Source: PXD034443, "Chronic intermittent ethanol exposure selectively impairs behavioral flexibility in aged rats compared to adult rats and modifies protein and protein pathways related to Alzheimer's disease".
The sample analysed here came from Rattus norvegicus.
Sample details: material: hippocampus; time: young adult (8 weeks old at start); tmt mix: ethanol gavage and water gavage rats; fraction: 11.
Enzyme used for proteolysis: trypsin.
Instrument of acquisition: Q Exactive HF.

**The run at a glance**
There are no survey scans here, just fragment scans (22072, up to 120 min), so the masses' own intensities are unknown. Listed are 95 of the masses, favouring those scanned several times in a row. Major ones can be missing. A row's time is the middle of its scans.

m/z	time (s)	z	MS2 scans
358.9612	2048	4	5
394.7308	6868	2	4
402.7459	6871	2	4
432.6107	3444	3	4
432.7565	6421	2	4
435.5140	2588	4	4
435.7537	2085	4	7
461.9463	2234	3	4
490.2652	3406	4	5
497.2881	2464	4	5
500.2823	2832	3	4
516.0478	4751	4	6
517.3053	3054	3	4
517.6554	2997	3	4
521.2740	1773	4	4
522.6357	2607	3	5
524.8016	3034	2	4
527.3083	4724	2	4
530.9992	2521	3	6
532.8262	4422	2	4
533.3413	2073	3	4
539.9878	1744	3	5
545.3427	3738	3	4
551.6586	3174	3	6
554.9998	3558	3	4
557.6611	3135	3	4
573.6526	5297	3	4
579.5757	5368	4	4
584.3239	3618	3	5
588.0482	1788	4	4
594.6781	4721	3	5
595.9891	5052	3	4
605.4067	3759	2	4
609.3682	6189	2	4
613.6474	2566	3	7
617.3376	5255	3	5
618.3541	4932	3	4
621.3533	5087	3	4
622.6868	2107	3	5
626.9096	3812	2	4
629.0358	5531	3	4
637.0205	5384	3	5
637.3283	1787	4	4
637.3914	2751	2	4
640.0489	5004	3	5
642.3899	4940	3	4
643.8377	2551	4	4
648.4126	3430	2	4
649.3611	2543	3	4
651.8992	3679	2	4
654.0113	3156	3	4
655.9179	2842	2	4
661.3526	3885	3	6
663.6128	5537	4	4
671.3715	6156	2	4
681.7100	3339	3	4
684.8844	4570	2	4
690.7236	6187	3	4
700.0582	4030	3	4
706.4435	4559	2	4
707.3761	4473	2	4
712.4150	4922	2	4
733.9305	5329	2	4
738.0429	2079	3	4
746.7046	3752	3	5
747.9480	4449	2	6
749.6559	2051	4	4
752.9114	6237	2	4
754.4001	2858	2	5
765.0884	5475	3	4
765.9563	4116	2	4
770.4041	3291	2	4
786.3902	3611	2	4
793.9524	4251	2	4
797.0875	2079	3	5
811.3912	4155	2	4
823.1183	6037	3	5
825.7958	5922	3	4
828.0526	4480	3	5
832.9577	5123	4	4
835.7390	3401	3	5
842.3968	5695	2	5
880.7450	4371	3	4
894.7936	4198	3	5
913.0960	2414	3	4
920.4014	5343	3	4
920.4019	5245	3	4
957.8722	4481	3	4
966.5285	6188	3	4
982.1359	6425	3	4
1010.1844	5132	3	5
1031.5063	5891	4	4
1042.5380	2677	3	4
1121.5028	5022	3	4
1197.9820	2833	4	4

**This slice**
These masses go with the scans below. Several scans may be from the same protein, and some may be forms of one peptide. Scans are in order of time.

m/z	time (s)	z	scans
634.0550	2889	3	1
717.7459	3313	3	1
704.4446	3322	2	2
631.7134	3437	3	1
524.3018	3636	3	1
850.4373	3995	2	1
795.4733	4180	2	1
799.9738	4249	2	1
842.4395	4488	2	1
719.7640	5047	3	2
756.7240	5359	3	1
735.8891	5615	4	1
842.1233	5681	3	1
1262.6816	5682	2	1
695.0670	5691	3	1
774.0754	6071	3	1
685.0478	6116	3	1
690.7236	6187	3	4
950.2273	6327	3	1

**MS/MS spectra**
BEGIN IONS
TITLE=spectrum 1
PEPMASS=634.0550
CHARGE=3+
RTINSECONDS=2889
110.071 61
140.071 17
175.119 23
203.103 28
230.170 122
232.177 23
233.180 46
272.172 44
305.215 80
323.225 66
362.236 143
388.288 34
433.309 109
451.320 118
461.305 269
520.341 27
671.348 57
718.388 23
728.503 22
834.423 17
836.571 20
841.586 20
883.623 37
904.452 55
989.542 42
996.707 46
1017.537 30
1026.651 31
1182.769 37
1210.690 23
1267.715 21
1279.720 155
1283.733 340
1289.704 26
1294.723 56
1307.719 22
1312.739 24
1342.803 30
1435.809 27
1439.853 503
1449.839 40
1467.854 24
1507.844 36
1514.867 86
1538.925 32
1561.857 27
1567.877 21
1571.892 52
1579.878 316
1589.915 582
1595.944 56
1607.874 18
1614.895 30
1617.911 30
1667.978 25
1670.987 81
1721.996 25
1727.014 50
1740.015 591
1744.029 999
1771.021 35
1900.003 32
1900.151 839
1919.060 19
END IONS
Fragment matches: y1+ (451.320) | y2+ (883.623) | y3+ (996.707) | y5+ (1182.769) | y6+ (1342.803) | y7+ (1439.853) | y8+ (1538.925) | b1+ (362.236) | b2+ (461.305) | b4+ (718.388) | b6+ (904.452) | b7+ (1017.537) | b8+ (1449.839) | a2+ (433.309) | a7+ (989.542) | p+ (1900.151) | whole tag (305.215)
Best hit: [+304.2071]-GVPC[+57.0215]GELK[+304.2071]K[+304.2071]
Confidence: near certain
Other contenders: none in contention
From: Metabotropic glutamate receptor 8 (Grm8, P70579)

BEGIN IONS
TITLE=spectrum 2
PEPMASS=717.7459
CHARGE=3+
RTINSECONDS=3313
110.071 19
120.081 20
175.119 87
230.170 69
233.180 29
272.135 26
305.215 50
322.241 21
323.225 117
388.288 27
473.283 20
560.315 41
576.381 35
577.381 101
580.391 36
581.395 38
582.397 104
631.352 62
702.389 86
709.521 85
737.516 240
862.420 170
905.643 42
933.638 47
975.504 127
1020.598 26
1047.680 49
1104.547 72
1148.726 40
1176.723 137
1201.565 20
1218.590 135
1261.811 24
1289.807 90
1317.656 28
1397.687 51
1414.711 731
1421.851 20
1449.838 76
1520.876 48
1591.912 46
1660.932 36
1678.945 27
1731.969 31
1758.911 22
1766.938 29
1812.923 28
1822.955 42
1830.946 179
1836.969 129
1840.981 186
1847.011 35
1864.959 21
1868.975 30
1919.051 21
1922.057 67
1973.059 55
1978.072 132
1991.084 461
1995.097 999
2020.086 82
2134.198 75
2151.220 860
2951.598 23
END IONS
Fragment matches: y1+ (175.119) | y4+ (473.283) | y5+ (560.315) | y6+ (631.352) | y7+ (702.389) | y8+ (862.420) | y9+ (975.504) | y10+ (1104.547) | y11+ (1218.590) | y12+ (1317.656) | y13+ (1414.711) | b1+ (737.516) | b3+ (933.638) | b4+ (1047.680) | b5+ (1176.723) | b6+ (1289.807) | b7+ (1449.838) | b8+ (1520.876) | b9+ (1591.912) | b10+ (1678.945) | y2-NH3+ (272.135) | y11-NH3+ (1201.565) | y13-NH3+ (1397.687) | b10-H2O+ (1660.932) | b11-H2O+ (1731.969) | a1+ (709.521) | a3+ (905.643) | a5+ (1148.726) | a6+ (1261.811) | a7+ (1421.851) | p+ (2151.220) | whole tag (305.215)
Best hit: [+304.2071]-K[+304.2071]PVNELC[+57.0215]AASALNR
Confidence: near certain
Other contenders: none in contention
From: Transforming growth factor, beta receptor associated protein 1 (Tgfbrap1, A0A0G2JV19)

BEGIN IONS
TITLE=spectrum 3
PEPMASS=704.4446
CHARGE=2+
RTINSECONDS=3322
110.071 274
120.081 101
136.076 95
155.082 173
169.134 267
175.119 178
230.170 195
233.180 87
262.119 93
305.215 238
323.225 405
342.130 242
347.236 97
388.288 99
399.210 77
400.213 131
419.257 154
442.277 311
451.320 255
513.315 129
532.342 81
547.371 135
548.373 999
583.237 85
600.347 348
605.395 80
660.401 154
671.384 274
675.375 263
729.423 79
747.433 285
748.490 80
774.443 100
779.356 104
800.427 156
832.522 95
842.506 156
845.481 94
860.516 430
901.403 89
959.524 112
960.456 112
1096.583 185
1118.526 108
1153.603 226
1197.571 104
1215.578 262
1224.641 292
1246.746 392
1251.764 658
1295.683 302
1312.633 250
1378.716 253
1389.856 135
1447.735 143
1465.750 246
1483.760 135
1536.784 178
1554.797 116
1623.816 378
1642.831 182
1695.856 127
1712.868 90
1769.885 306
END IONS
Fragment matches: y1+ (451.320) | y2+ (548.373) | y4+ (748.490) | b1+ (419.257) | b2+ (532.342) | b3+ (660.401) | b4+ (747.433) | b5+ (860.516) | b4-H2O+ (729.423) | b5-H2O+ (842.506) | a5+ (832.522) | whole tag (305.215)
Best hit: [+304.2071]-NLQSIPK[+304.2071]
Confidence: near certain
Other contenders: none in contention
From: Transmembrane protein 94 (Tmem94, A0A8I6AA40)

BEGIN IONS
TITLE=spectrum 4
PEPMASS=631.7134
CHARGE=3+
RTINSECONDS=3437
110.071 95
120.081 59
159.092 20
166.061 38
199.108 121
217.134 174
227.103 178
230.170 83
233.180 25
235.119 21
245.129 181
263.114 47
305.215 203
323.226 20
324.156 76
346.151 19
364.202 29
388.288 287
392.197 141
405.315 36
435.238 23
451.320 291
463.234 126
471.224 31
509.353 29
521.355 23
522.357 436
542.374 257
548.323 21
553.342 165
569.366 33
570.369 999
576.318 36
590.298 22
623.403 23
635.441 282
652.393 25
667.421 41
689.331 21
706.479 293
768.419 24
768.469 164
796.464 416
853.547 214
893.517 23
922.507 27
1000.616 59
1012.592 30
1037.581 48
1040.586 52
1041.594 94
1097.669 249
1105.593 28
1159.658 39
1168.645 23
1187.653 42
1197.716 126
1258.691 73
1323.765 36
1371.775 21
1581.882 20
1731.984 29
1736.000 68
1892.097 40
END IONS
Fragment matches: y1+ (451.320) | y2+ (522.357) | y3+ (635.441) | y4+ (706.479) | y5+ (853.547) | y6+ (1000.616) | y7+ (1097.669) | y9+ (1323.765) | b2+ (570.369) | b3+ (667.421) | b4+ (796.464) | b5+ (893.517) | b6+ (1040.586) | b7+ (1187.653) | b8+ (1258.691) | b9+ (1371.775) | b2-NH3+ (553.342) | a1+ (405.315) | a2+ (542.374) | a4+ (768.469) | a6+ (1012.592) | a7+ (1159.658) | int. PE-CO (199.108) | int. PF-CO (217.134) | int. PE (227.103) | int. HP (235.119) | int. PF (245.129) | int. PEP (324.156) | int. PFF (392.197) | int. PFFA (463.234) | int. PEPF (471.224) | int. PFFAL (576.318) | int. PEPFFA (689.331) | imm(H) (110.071) | imm(F) (120.081) | whole tag (305.215)
Best hit: K[+304.2071]HPEPFFALAK[+304.2071]
Confidence: near certain
Other contenders: none in contention
From: NAD-dependent protein deacetylase sirtuin-2 (Sirt2, Q5RJQ4)

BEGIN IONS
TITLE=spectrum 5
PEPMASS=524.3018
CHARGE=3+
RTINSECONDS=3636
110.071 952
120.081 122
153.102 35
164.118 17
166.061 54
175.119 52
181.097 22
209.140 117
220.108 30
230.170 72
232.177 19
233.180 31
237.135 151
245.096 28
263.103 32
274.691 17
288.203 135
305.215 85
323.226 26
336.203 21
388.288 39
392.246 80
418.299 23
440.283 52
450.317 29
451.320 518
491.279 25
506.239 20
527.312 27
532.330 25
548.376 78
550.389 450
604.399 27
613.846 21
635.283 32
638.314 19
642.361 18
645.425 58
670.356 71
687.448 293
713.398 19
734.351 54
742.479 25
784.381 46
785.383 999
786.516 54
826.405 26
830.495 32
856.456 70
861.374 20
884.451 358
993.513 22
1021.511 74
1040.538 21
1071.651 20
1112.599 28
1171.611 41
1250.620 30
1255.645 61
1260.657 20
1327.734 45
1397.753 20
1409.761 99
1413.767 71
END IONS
Fragment matches: y1+ (451.320) | y2+ (550.389) | y3+ (687.448) | y4+ (786.516) | b1+ (392.246) | b3+ (670.356) | b4+ (785.383) | b5+ (884.451) | b6+ (1021.511) | a3+ (642.361) | a5+ (856.456) | a6+ (993.513) | int. VH-CO (209.140) | int. VH (237.135) | int. FD (263.103) | int. VHV (336.203) | imm(H) (110.071) | imm(F) (120.081) | whole tag (305.215)
Best hit: [+304.2071]-SMFDVHVK[+304.2071]
Confidence: near certain
Other contenders: none in contention
From: Glycogen phosphorylase, brain form (Pygb, P53534) (or a close relative)

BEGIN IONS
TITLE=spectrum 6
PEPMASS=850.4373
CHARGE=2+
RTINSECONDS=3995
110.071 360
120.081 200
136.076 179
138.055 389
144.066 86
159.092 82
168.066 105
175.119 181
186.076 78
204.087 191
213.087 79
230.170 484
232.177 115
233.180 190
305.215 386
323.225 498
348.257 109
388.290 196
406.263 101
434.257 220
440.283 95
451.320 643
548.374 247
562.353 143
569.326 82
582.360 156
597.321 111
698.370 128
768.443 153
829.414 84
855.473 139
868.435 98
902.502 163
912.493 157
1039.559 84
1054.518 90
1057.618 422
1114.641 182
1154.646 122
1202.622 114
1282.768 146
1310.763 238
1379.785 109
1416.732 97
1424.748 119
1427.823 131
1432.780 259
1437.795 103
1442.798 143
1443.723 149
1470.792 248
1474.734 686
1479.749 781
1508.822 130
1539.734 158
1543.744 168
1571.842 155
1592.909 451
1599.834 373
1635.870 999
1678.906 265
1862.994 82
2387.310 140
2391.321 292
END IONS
Fragment matches: y1+ (451.320) | y2+ (582.360) | y3+ (768.443) | y4+ (855.473) | b1+ (434.257) | b2+ (597.321) | b3+ (698.370) | y6-CH4SO+ (1039.559) | y7-CH4SO+ (1202.622) | b5-CH4SO+ (868.435) | b6-CH4SO+ (1054.518) | a1+ (406.263) | a2+ (569.326) | imm(Y) (136.076) | imm(W) (159.092) | whole tag (305.215)
Best hit: [+304.2071]-EYTM[+15.9949]SWMK[+304.2071]
Confidence: very likely
Other contenders: none in contention
From: NAD-dependent protein deacetylase sirtuin-2 (Sirt2, Q5RJQ4)

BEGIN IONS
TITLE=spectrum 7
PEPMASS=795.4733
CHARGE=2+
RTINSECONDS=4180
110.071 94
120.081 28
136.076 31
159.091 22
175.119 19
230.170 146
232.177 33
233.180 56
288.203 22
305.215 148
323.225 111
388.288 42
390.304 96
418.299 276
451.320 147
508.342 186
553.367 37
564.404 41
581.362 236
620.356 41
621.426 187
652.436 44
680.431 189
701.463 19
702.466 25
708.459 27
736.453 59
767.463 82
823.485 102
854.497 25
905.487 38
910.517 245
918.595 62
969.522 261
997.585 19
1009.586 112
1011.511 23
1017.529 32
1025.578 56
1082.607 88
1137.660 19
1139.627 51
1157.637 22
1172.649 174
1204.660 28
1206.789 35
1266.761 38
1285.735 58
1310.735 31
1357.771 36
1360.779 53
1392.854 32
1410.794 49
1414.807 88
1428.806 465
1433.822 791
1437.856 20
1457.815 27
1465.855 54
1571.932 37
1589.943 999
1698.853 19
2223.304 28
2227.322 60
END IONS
Fragment matches: y1+ (451.320) | y2+ (508.342) | y3+ (621.426) | y4+ (736.453) | y5+ (823.485) | y6+ (910.517) | y7+ (1009.586) | y8+ (1172.649) | b1+ (418.299) | b2+ (581.362) | b3+ (680.431) | b4+ (767.463) | b5+ (854.497) | b6+ (969.522) | b7+ (1082.607) | b8+ (1139.627) | a1+ (390.304) | a2+ (553.367) | a3+ (652.436) | p+ (1589.943) | imm(Y) (136.076) | whole tag (305.215)
Best hit: [+304.2071]-LYVSSDLGK[+304.2071]
Confidence: near certain
Other contenders: none in contention
From: Sortilin-related VPS10 domain containing receptor 2 (Sorcs2, D3ZW09)

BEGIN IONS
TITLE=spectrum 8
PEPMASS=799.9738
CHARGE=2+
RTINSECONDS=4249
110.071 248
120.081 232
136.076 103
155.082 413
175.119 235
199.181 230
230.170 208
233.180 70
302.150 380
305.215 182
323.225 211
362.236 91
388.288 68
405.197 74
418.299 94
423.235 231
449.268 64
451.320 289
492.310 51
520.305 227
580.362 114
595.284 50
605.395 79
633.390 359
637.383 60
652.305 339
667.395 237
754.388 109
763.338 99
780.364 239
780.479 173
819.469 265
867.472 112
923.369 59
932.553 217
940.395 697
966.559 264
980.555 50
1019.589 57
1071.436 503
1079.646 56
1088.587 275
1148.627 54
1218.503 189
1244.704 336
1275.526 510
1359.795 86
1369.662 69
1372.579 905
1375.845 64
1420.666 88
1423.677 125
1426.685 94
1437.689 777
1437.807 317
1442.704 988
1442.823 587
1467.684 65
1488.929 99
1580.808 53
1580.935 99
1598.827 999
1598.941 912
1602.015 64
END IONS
Fragment matches: y1+ (451.320) | y2+ (580.362) | y3+ (667.395) | y4+ (780.479) | y5+ (966.559) | y6+ (1079.646) | b1+ (362.236) | b2+ (449.268) | b3+ (520.305) | b4+ (633.390) | b5+ (819.469) | b6+ (932.553) | b7+ (1019.589) | b8+ (1148.627) | a3+ (492.310) | a4+ (605.395) | p+ (1598.941) | whole tag (305.215)
Best hit: [+304.2071]-GSAIWLSEK[+304.2071]
Confidence: near certain
Other contenders: none in contention
From: Transforming growth factor, beta receptor associated protein 1 (Tgfbrap1, A0A0G2JV19)

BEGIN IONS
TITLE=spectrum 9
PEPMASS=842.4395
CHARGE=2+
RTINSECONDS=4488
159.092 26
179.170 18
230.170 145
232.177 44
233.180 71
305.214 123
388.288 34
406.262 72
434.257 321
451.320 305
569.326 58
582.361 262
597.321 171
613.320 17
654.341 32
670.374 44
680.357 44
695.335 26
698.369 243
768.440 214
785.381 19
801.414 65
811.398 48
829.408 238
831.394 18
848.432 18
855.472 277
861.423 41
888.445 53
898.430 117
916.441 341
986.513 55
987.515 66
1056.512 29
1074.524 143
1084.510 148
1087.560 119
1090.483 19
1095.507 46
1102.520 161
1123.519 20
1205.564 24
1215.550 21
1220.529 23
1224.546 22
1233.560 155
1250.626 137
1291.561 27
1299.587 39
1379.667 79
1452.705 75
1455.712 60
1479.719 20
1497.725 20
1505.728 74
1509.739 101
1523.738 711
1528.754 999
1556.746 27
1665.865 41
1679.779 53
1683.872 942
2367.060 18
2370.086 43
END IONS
Against scan 6, the neutral mass is about 16.00 Da lighter. Recurring here: that scan's b1+, b2+, b3+, y1+, y2+, y3+ and y4+.
Fragment matches: y1+ (451.320) | y2+ (582.361) | y3+ (768.440) | y4+ (855.472) | y5+ (986.513) | y6+ (1087.560) | y7+ (1250.626) | b1+ (434.257) | b2+ (597.321) | b3+ (698.369) | b4+ (829.408) | b5+ (916.441) | b6+ (1102.520) | b7+ (1233.560) | b3-H2O+ (680.357) | b4-H2O+ (811.398) | b5-H2O+ (898.430) | b6-H2O+ (1084.510) | b7-H2O+ (1215.550) | a1+ (406.262) | a2+ (569.326) | a3+ (670.374) | a4+ (801.414) | a5+ (888.445) | a6+ (1074.524) | a7+ (1205.564) | p+ (1683.872) | imm(W) (159.092) | whole tag (305.214) | y5+ M+1 (987.515)
Best hit: [+304.2071]-EYTMSWMK[+304.2071]
Confidence: near certain
Other contenders: none in contention
From: NAD-dependent protein deacetylase sirtuin-2 (Sirt2, Q5RJQ4)

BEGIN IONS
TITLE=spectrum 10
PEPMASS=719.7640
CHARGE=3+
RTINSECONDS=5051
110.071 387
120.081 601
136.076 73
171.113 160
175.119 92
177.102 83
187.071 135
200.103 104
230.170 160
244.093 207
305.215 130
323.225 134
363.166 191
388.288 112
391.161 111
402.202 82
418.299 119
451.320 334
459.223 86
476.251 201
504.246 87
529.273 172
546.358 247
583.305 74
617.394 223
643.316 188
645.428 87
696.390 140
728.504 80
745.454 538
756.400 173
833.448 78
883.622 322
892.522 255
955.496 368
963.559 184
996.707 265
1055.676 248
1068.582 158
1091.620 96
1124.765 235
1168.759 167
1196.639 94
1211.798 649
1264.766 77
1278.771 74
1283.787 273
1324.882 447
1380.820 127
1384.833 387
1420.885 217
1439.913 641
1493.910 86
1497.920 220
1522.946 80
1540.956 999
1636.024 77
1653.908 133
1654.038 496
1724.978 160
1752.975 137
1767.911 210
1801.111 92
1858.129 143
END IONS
Fragment matches: y1+ (451.320) | y2+ (883.622) | y3+ (996.707) | y4+ (1124.765) | y5+ (1211.798) | y6+ (1324.882) | y7+ (1439.913) | y8+ (1540.956) | y9+ (1654.038) | y10+ (1801.111) | y11+ (1858.129) | b2+ (171.113) | b5+ (504.246) | y8-H2O+ (1522.946) | y9-H2O+ (1636.024) | a5+ (476.251) | int. GE (187.071) | int. GEG (244.093) | int. GEGF (391.161) | imm(F) (120.081) | whole tag (305.215)
Best hit: IGEGFLTDLSQLK[+304.2071]K[+304.2071]
Confidence: near certain
Other contenders: none in contention
From: Glycogen phosphorylase, brain form (Pygb, P53534)

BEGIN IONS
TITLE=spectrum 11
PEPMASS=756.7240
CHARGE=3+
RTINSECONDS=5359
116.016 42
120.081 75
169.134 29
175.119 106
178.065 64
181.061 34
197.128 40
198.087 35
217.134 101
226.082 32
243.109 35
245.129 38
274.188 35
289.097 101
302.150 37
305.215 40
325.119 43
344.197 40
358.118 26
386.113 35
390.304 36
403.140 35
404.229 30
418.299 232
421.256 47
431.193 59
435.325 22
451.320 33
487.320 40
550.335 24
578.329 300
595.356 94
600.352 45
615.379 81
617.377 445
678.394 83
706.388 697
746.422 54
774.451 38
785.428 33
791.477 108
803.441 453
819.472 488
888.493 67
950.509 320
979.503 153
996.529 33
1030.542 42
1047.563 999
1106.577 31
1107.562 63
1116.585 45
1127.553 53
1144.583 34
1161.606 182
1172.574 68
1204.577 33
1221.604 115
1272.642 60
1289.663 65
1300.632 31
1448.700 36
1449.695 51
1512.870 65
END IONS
Fragment matches: y1+ (175.119) | y2+ (274.188) | y3+ (421.256) | y5+ (617.377) | y6+ (746.422) | y7+ (803.441) | y8+ (950.509) | y9+ (1047.563) | y10+ (1161.606) | y11+ (1289.663) | y12+ (1449.695) | b1+ (418.299) | b2+ (578.329) | b3+ (706.388) | b4+ (819.472) | b5+ (979.503) | b6+ (1107.562) | b7+ (1221.604) | y3-NH3+ (404.229) | y5-NH3+ (600.352) | y7-H2O+ (785.428) | y9-NH3+ (1030.542) | y10-NH3+ (1144.583) | y11-NH3+ (1272.642) | b7-NH3+ (1204.577) | b9-NH3+ (1448.700) | a1+ (390.304) | a2+ (550.335) | a3+ (678.394) | a4+ (791.477) | int. PV-CO (169.134) | int. PV (197.128) | int. PF-CO (217.134) | int. QN (243.109) | int. PF (245.129) | int. C[+57.0215]Q (289.097) | int. PFG (302.150) | int. PVF (344.197) | int. C[+57.0215]QN (403.140) | int. PFGE (431.193) | imm(F) (120.081) | whole tag (305.215)
Best hit: [+304.2071]-LC[+57.0215]QLC[+57.0215]QNPFGEPVFVR
Confidence: near certain
Other contenders: none in contention
From: Transforming growth factor, beta receptor associated protein 1 (Tgfbrap1, A0A0G2JV19)

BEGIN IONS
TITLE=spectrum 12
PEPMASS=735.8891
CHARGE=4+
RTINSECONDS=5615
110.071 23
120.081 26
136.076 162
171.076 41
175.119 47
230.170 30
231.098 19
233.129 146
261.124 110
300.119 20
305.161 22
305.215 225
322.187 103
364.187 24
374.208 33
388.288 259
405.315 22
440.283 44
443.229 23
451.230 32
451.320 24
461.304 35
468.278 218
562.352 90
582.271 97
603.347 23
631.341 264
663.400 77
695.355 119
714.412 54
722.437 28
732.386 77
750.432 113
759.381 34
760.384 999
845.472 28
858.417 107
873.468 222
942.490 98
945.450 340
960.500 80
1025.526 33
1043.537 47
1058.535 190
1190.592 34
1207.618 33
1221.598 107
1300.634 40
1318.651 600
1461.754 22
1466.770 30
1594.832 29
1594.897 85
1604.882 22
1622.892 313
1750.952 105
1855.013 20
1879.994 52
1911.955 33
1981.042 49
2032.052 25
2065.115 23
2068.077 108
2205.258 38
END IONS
Fragment matches: y1+ (175.119) | y2+ (322.187) | y3+ (451.230) | y4+ (582.271) | y5+ (695.355) | y6+ (858.417) | y7+ (945.450) | y8+ (1058.535) | y9+ (1221.598) | y10+ (1318.651) | y11+ (1750.952) | y12+ (1879.994) | y13+ (1981.042) | y14+ (2068.077) | b1+ (468.278) | b2+ (631.341) | b3+ (760.384) | b4+ (873.468) | b5+ (960.500) | b7+ (1190.592) | b8+ (1622.892) | y2-NH3+ (305.161) | y10-H2O+ (1300.634) | b5-H2O+ (942.490) | b6-H2O+ (1043.537) | b8-H2O+ (1604.882) | b12-H2O+ (2065.115) | a1+ (440.283) | a2+ (603.347) | a3+ (732.386) | a4+ (845.472) | a8+ (1594.897) | int. TE (231.098) | int. PY-CO (233.129) | int. PY (261.124) | int. YLS (364.187) | int. PYL (374.208) | int. EK[+304.2071] (562.352) | int. TEK[+304.2071] (663.400) | int. STEK[+304.2071] (750.432) | imm(F) (120.081) | imm(Y) (136.076) | whole tag (305.215)
Best hit: [+304.2071]-YYEISTEK[+304.2071]PYLSYLMEFR
Confidence: near certain
Other contenders: none in contention
From: Coronin (Coro2b, F1LMV9)

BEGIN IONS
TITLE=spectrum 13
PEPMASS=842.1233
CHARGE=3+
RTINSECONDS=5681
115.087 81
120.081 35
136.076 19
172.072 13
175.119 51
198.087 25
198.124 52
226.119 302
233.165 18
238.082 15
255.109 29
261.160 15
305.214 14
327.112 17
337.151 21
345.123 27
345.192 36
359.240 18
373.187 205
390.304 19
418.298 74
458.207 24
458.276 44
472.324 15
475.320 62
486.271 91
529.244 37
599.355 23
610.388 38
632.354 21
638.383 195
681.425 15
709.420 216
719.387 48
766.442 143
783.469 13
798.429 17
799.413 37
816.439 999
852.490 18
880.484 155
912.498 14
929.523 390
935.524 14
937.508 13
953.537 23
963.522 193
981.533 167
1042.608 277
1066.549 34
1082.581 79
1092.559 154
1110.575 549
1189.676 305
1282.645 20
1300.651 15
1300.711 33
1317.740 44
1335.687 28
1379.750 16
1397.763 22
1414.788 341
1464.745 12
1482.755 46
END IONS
Fragment matches: y1+ (175.119) | y3+ (359.240) | y4+ (472.324) | y5+ (632.354) | y6+ (719.387) | y7+ (816.439) | y8+ (929.523) | y9+ (1042.608) | y10+ (1189.676) | y11+ (1317.740) | y12+ (1414.788) | b1+ (418.298) | b2+ (475.320) | b3+ (638.383) | b4+ (709.420) | b5+ (766.442) | b6+ (880.484) | b7+ (981.533) | b8+ (1110.575) | b10+ (1335.687) | b11+ (1482.755) | y7-H2O+ (798.429) | y7-NH3+ (799.413) | y8-NH3+ (912.498) | y11-NH3+ (1300.711) | y12-NH3+ (1397.763) | b7-H2O+ (963.522) | b8-H2O+ (1092.559) | b11-H2O+ (1464.745) | a1+ (390.304) | a3+ (610.388) | a4+ (681.425) | a6+ (852.490) | a7+ (953.537) | a8+ (1082.581) | int. GN (172.072) | int. PQ-CO (198.124) | int. PQ (226.119) | int. FI-CO (233.165) | int. FI (261.160) | int. PSC[+57.0215]-H2O (327.112) | int. PSC[+57.0215] (345.123) | int. PQF (373.187) | int. IPSC[+57.0215] (458.207) | int. PQFI (486.271) | int. PSC[+57.0215]IA (529.244) | int. PQFII (599.355) | imm(F) (120.081) | imm(Y) (136.076) | whole tag (305.214)
Best hit: [+304.2071]-LGYAGNTEPQFIIPSC[+57.0215]IAIR
Confidence: near certain
Other contenders: none in contention
From: Actin related protein 3B (Actr3b, A0ABK0M016)

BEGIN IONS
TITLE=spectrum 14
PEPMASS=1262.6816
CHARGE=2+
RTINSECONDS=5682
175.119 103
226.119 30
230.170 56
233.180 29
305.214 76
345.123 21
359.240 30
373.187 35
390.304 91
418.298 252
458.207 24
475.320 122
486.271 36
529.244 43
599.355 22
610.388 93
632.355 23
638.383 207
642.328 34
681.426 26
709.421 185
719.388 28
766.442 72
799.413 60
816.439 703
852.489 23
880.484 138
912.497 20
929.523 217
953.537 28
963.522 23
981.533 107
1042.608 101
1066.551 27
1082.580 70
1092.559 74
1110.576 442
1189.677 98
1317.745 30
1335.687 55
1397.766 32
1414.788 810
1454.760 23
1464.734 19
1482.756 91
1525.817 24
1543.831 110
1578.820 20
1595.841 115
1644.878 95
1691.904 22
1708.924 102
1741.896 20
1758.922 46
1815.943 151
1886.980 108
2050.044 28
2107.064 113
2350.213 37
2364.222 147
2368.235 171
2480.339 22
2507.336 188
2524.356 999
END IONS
Same neutral mass as scan 13, at another charge and at about the same time. The peaks in common include that scan's y5+, y6+, y7+, y8+, y9+, y10+, y11+ and y12+.
Fragment matches: y1+ (175.119) | y3+ (359.240) | y5+ (632.355) | y6+ (719.388) | y7+ (816.439) | y8+ (929.523) | y9+ (1042.608) | y10+ (1189.677) | y11+ (1317.745) | y12+ (1414.788) | y13+ (1543.831) | y14+ (1644.878) | y15+ (1758.922) | y16+ (1815.943) | y17+ (1886.980) | y18+ (2050.044) | y19+ (2107.064) | b1+ (418.298) | b2+ (475.320) | b3+ (638.383) | b4+ (709.421) | b5+ (766.442) | b6+ (880.484) | b7+ (981.533) | b8+ (1110.576) | b10+ (1335.687) | b11+ (1482.756) | b12+ (1595.841) | b13+ (1708.924) | y7-NH3+ (799.413) | y8-NH3+ (912.497) | y12-NH3+ (1397.766) | y13-H2O+ (1525.817) | y15-NH3+ (1741.896) | b7-H2O+ (963.522) | b8-H2O+ (1092.559) | b11-H2O+ (1464.734) | b12-NH3+ (1578.820) | b13-NH3+ (1691.904) | a1+ (390.304) | a3+ (610.388) | a4+ (681.426) | a6+ (852.489) | a7+ (953.537) | a8+ (1082.580) | a11+ (1454.760) | p+ (2524.356) | int. PQ (226.119) | int. PSC[+57.0215] (345.123) | int. PQF (373.187) | int. IPSC[+57.0215] (458.207) | int. PQFI (486.271) | int. PSC[+57.0215]IA (529.244) | int. PQFII (599.355) | int. PSC[+57.0215]IAI (642.328) | whole tag (305.214)
Best hit: [+304.2071]-LGYAGNTEPQFIIPSC[+57.0215]IAIR
Confidence: near certain
Other contenders: none in contention
From: Actin related protein 3B (Actr3b, A0ABK0M016)

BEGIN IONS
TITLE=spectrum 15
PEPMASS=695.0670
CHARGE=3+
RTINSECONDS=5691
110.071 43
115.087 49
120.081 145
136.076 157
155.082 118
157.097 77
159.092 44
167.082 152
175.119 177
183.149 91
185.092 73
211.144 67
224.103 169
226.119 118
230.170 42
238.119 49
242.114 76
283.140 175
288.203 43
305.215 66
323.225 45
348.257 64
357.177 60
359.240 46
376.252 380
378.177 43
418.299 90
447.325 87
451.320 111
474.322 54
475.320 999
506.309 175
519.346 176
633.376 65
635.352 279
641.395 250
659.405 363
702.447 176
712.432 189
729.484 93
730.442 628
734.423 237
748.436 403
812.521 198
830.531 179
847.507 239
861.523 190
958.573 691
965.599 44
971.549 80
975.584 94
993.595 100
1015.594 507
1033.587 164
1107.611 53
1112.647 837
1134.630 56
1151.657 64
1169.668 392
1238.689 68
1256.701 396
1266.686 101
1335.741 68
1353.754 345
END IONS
Fragment matches: y1+ (175.119) | y2+ (288.203) | y3+ (359.240) | y4+ (506.309) | y5+ (635.352) | y6+ (748.436) | y7+ (861.523) | y8+ (958.573) | y9+ (1015.594) | y10+ (1112.647) | y11+ (1169.668) | y12+ (1256.701) | y13+ (1353.754) | b1+ (376.252) | b2+ (475.320) | b4+ (659.405) | b5+ (730.442) | b8+ (971.549) | y11-H2O+ (1151.657) | y12-H2O+ (1238.689) | b4-H2O+ (641.395) | b5-H2O+ (712.432) | b10-H2O+ (1107.611) | a1+ (348.257) | a2+ (447.325) | a5+ (702.447) | int. GP (155.082) | int. PS-CO (157.097) | int. PS-H2O (167.082) | int. PL-CO (183.149) | int. PS (185.092) | int. PL (211.144) | int. PSG-H2O (224.103) | int. PSG (242.114) | imm(F) (120.081) | whole tag (305.215)
Best hit: [+304.2071]-AVPSAPSGPGPLLEFALR
Confidence: near certain
Other contenders: none in contention
From: FHF complex subunit HOOK-interacting protein 1B (Fhip1b, Q66H54)

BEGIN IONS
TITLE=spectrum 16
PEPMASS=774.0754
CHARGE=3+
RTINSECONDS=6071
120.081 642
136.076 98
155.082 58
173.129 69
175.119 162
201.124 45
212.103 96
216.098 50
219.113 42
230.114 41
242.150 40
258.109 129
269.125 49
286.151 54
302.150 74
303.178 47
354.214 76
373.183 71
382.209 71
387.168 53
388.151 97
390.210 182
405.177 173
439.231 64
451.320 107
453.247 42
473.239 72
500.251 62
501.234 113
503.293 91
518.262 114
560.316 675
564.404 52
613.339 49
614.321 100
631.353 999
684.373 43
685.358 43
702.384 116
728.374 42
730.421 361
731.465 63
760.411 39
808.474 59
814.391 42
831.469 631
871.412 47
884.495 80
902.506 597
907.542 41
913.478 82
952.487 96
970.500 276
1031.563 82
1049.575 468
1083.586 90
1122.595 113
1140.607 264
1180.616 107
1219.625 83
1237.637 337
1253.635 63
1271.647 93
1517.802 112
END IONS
Fragment matches: y1+ (175.119) | y2+ (303.178) | y3+ (390.210) | y4+ (503.293) | y5+ (560.316) | y7+ (730.421) | y8+ (831.469) | y9+ (902.506) | y10+ (1049.575) | y11+ (1180.616) | y12+ (1237.637) | b2+ (258.109) | b3+ (405.177) | b4+ (518.262) | b6+ (702.384) | b9+ (913.478) | b10+ (970.500) | b11+ (1083.586) | b12+ (1140.607) | b13+ (1271.647) | y2-NH3+ (286.151) | y3-NH3+ (373.183) | y9-H2O+ (884.495) | y10-H2O+ (1031.563) | y12-H2O+ (1219.625) | b3-H2O+ (387.168) | b3-NH3+ (388.151) | b4-H2O+ (500.251) | b4-NH3+ (501.234) | b5-H2O+ (613.339) | b5-NH3+ (614.321) | b6-H2O+ (684.373) | b6-NH3+ (685.358) | b10-H2O+ (952.487) | b12-H2O+ (1122.595) | b13-H2O+ (1253.635) | a2+ (230.114) | int. GP (155.082) | int. TV-CO (173.129) | int. TV (201.124) | int. GPG (212.103) | int. SQ (216.098) | int. FA (219.113) | int. LAG (242.150) | int. GPGG (269.125) | int. PGGLG (382.209) | imm(F) (120.081)
Best hit: QEFLLAGPGGLGMFATVAGISQR
Confidence: near certain
Other contenders: none in contention
From: Transforming growth factor, beta receptor associated protein 1 (Tgfbrap1, A0A0G2JV19)

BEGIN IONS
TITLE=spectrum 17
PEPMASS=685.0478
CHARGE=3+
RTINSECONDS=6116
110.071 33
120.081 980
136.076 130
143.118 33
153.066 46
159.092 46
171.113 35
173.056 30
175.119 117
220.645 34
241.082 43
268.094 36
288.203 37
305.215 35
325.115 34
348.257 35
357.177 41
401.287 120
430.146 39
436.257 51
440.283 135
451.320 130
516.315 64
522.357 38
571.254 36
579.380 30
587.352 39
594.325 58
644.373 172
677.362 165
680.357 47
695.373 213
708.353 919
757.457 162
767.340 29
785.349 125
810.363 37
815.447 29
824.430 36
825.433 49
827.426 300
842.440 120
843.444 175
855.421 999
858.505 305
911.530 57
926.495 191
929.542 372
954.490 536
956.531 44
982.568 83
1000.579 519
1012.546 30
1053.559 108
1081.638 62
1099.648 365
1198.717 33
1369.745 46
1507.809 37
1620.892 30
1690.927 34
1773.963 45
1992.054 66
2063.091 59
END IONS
Fragment matches: y1+ (175.119) | y2+ (288.203) | y3+ (401.287) | y4+ (516.315) | y5+ (644.373) | y6+ (757.457) | y7+ (858.505) | y8+ (929.542) | y9+ (1000.579) | y10+ (1099.648) | y11+ (1198.717) | b3+ (708.353) | b4+ (855.421) | b5+ (954.490) | b6+ (1053.559) | y8-H2O+ (911.530) | y9-H2O+ (982.568) | y10-H2O+ (1081.638) | a3+ (680.357) | a4+ (827.426) | a5+ (926.495) | int. VA-CO (143.118) | int. VA (171.113) | int. LQD (357.177) | imm(F) (120.081) | imm(Y) (136.076) | whole tag (305.215)
Best hit: [+304.2071]-Q[-17.0265]EYFVVAATLQDIIR
Confidence: likely
Other contenders: none in contention
From: Glycogen phosphorylase, brain form (Pygb, P53534) (or a close relative), if the peptide is right

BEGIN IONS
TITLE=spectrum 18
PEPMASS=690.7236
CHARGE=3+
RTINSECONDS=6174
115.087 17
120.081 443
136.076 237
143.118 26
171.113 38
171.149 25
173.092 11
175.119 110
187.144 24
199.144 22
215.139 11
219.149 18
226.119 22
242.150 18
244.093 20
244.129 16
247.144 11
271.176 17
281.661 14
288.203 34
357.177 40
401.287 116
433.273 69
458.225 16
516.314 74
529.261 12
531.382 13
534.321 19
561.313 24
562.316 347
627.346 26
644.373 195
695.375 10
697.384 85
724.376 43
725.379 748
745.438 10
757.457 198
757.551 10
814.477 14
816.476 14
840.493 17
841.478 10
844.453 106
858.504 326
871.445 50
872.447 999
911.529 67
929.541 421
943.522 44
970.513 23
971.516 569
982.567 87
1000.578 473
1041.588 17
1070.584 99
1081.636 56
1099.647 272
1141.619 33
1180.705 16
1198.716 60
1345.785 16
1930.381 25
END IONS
Fragment matches: y1+ (175.119) | y2+ (288.203) | y3+ (401.287) | y4+ (516.314) | y5+ (644.373) | y6+ (757.457) | y7+ (858.504) | y8+ (929.541) | y9+ (1000.578) | y10+ (1099.647) | y11+ (1198.716) | y12+ (1345.785) | b1+ (433.273) | b2+ (562.316) | b3+ (725.379) | b4+ (872.447) | b5+ (971.516) | b6+ (1070.584) | b7+ (1141.619) | y2-NH3+ (271.176) | y5-NH3+ (627.346) | y7-H2O+ (840.493) | y7-NH3+ (841.478) | y8-H2O+ (911.529) | y9-H2O+ (982.567) | y10-H2O+ (1081.636) | y11-H2O+ (1180.705) | a2+ (534.321) | a3+ (697.384) | a4+ (844.453) | a5+ (943.522) | int. VA-CO (143.118) | int. VA (171.113) | int. VV-CO (171.149) | int. AT (173.092) | int. TL-CO (187.144) | int. VV (199.144) | int. TL (215.139) | int. FV-CO (219.149) | int. AAT-H2O (226.119) | int. LQ (242.150) | int. QD (244.093) | int. AAT (244.129) | int. FV (247.144) | int. LQD (357.177) | int. TLQD (458.225) | imm(F) (120.081) | imm(Y) (136.076)
Best hit: [+304.2071]-QEYFVVAATLQDIIR
Confidence: near certain
Other contenders: none in contention
From: Glycogen phosphorylase, brain form (Pygb, P53534) (or a close relative)

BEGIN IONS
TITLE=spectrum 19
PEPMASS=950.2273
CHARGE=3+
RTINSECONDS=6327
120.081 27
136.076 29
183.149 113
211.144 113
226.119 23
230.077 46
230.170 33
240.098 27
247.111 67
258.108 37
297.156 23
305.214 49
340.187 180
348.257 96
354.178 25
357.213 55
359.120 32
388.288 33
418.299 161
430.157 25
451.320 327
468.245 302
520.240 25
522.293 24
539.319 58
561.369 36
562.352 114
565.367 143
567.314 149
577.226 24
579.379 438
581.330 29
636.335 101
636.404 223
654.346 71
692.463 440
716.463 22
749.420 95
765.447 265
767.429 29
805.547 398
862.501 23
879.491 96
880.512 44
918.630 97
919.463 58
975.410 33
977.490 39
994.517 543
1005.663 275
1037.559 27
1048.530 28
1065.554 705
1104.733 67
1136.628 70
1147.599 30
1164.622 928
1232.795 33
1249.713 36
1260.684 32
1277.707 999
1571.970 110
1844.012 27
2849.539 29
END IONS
Fragment matches: y1+ (451.320) | y2+ (579.379) | y3+ (692.463) | y4+ (805.547) | y5+ (918.630) | y6+ (1005.663) | y7+ (1104.733) | y8+ (1232.795) | y11+ (1571.970) | b1+ (418.299) | b2+ (565.367) | b3+ (636.404) | b4+ (765.447) | b5+ (879.491) | b6+ (994.517) | b7+ (1065.554) | b8+ (1164.622) | b9+ (1277.707) | b14+ (1844.012) | y2-H2O+ (561.369) | y2-NH3+ (562.352) | b6-NH3+ (977.490) | b7-NH3+ (1048.530) | b8-NH3+ (1147.599) | b9-NH3+ (1260.684) | a7+ (1037.559) | a8+ (1136.628) | a9+ (1249.713) | int. IP-CO (183.149) | int. IP (211.144) | int. ND (230.077) | int. EQ-H2O (240.098) | int. EQ (258.108) | int. PLE (340.187) | int. END (359.120) | int. AEND (430.157) | int. PLEQ (468.245) | int. PLEQV (567.314) | int. PLEQVS (654.346) | imm(F) (120.081) | whole tag (305.214)
Best hit: [+304.2071]-IFAENDAVIPLEQVSILIQK[+304.2071]
Confidence: near certain
Other contenders: none in contention
From: Carboxymethylenebutenolidase homolog (Cmbl, Q7TP52)

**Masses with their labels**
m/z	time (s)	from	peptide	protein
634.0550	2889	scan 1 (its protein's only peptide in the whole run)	[+304.2071]-GVPC[+57.0215]GELK[+304.2071]K[+304.2071]	Grm8 (rests on one peptide)
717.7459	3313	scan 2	[+304.2071]-K[+304.2071]PVNELC[+57.0215]AASALNR	Tgfbrap1
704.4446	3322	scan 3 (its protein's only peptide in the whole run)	[+304.2071]-NLQSIPK[+304.2071]	Tmem94 (rests on one peptide)
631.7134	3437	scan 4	K[+304.2071]HPEPFFALAK[+304.2071]	Sirt2
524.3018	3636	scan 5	[+304.2071]-SMFDVHVK[+304.2071]	Pygb (or a close relative)
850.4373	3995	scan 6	[+304.2071]-EYTM[+15.9949]SWMK[+304.2071]	Sirt2
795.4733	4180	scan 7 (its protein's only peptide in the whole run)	[+304.2071]-LYVSSDLGK[+304.2071]	Sorcs2 (rests on one peptide)
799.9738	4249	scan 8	[+304.2071]-GSAIWLSEK[+304.2071]	Tgfbrap1
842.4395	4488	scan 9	[+304.2071]-EYTMSWMK[+304.2071]	Sirt2
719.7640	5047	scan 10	IGEGFLTDLSQLK[+304.2071]K[+304.2071]	Pygb
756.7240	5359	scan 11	[+304.2071]-LC[+57.0215]QLC[+57.0215]QNPFGEPVFVR	Tgfbrap1
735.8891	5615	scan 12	[+304.2071]-YYEISTEK[+304.2071]PYLSYLMEFR	Coro2b
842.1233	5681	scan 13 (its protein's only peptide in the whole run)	[+304.2071]-LGYAGNTEPQFIIPSC[+57.0215]IAIR	Actr3b (rests on one peptide)
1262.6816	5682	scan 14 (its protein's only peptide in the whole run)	[+304.2071]-LGYAGNTEPQFIIPSC[+57.0215]IAIR	Actr3b (rests on one peptide)
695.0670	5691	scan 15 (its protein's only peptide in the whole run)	[+304.2071]-AVPSAPSGPGPLLEFALR	Fhip1b (rests on one peptide)
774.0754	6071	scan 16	QEFLLAGPGGLGMFATVAGISQR	Tgfbrap1
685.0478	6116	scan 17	[+304.2071]-Q[-17.0265]EYFVVAATLQDIIR (uncertain)	Pygb (or a close relative), if the peptide is right
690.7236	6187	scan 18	[+304.2071]-QEYFVVAATLQDIIR	Pygb (or a close relative)
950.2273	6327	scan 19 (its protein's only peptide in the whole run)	[+304.2071]-IFAENDAVIPLEQVSILIQK[+304.2071]	Cmbl (rests on one peptide)

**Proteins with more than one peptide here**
- Scans 2, 8, 11 and 16: 4 peptides of Transforming growth factor, beta receptor associated protein 1 (Tgfbrap1, A0A0G2JV19). These scans cover residues 139-152, 281-303, 869-877 and 879-894 of its 922 residues.
- Scans 4, 6 and 9: 2 peptides of NAD-dependent protein deacetylase sirtuin-2 (Sirt2, Q5RJQ4). These scans cover residues 89-99 and 166-173 of its 350 residues.
- Scans 5, 10 and 18: 3 peptides of Glycogen phosphorylase, brain form (Pygb, P53534). These scans cover residues 296-310, 508-521 and 562-569 of its 838 residues. 2 of the peptides could also come from a close relative. Scan 17 may belong here too.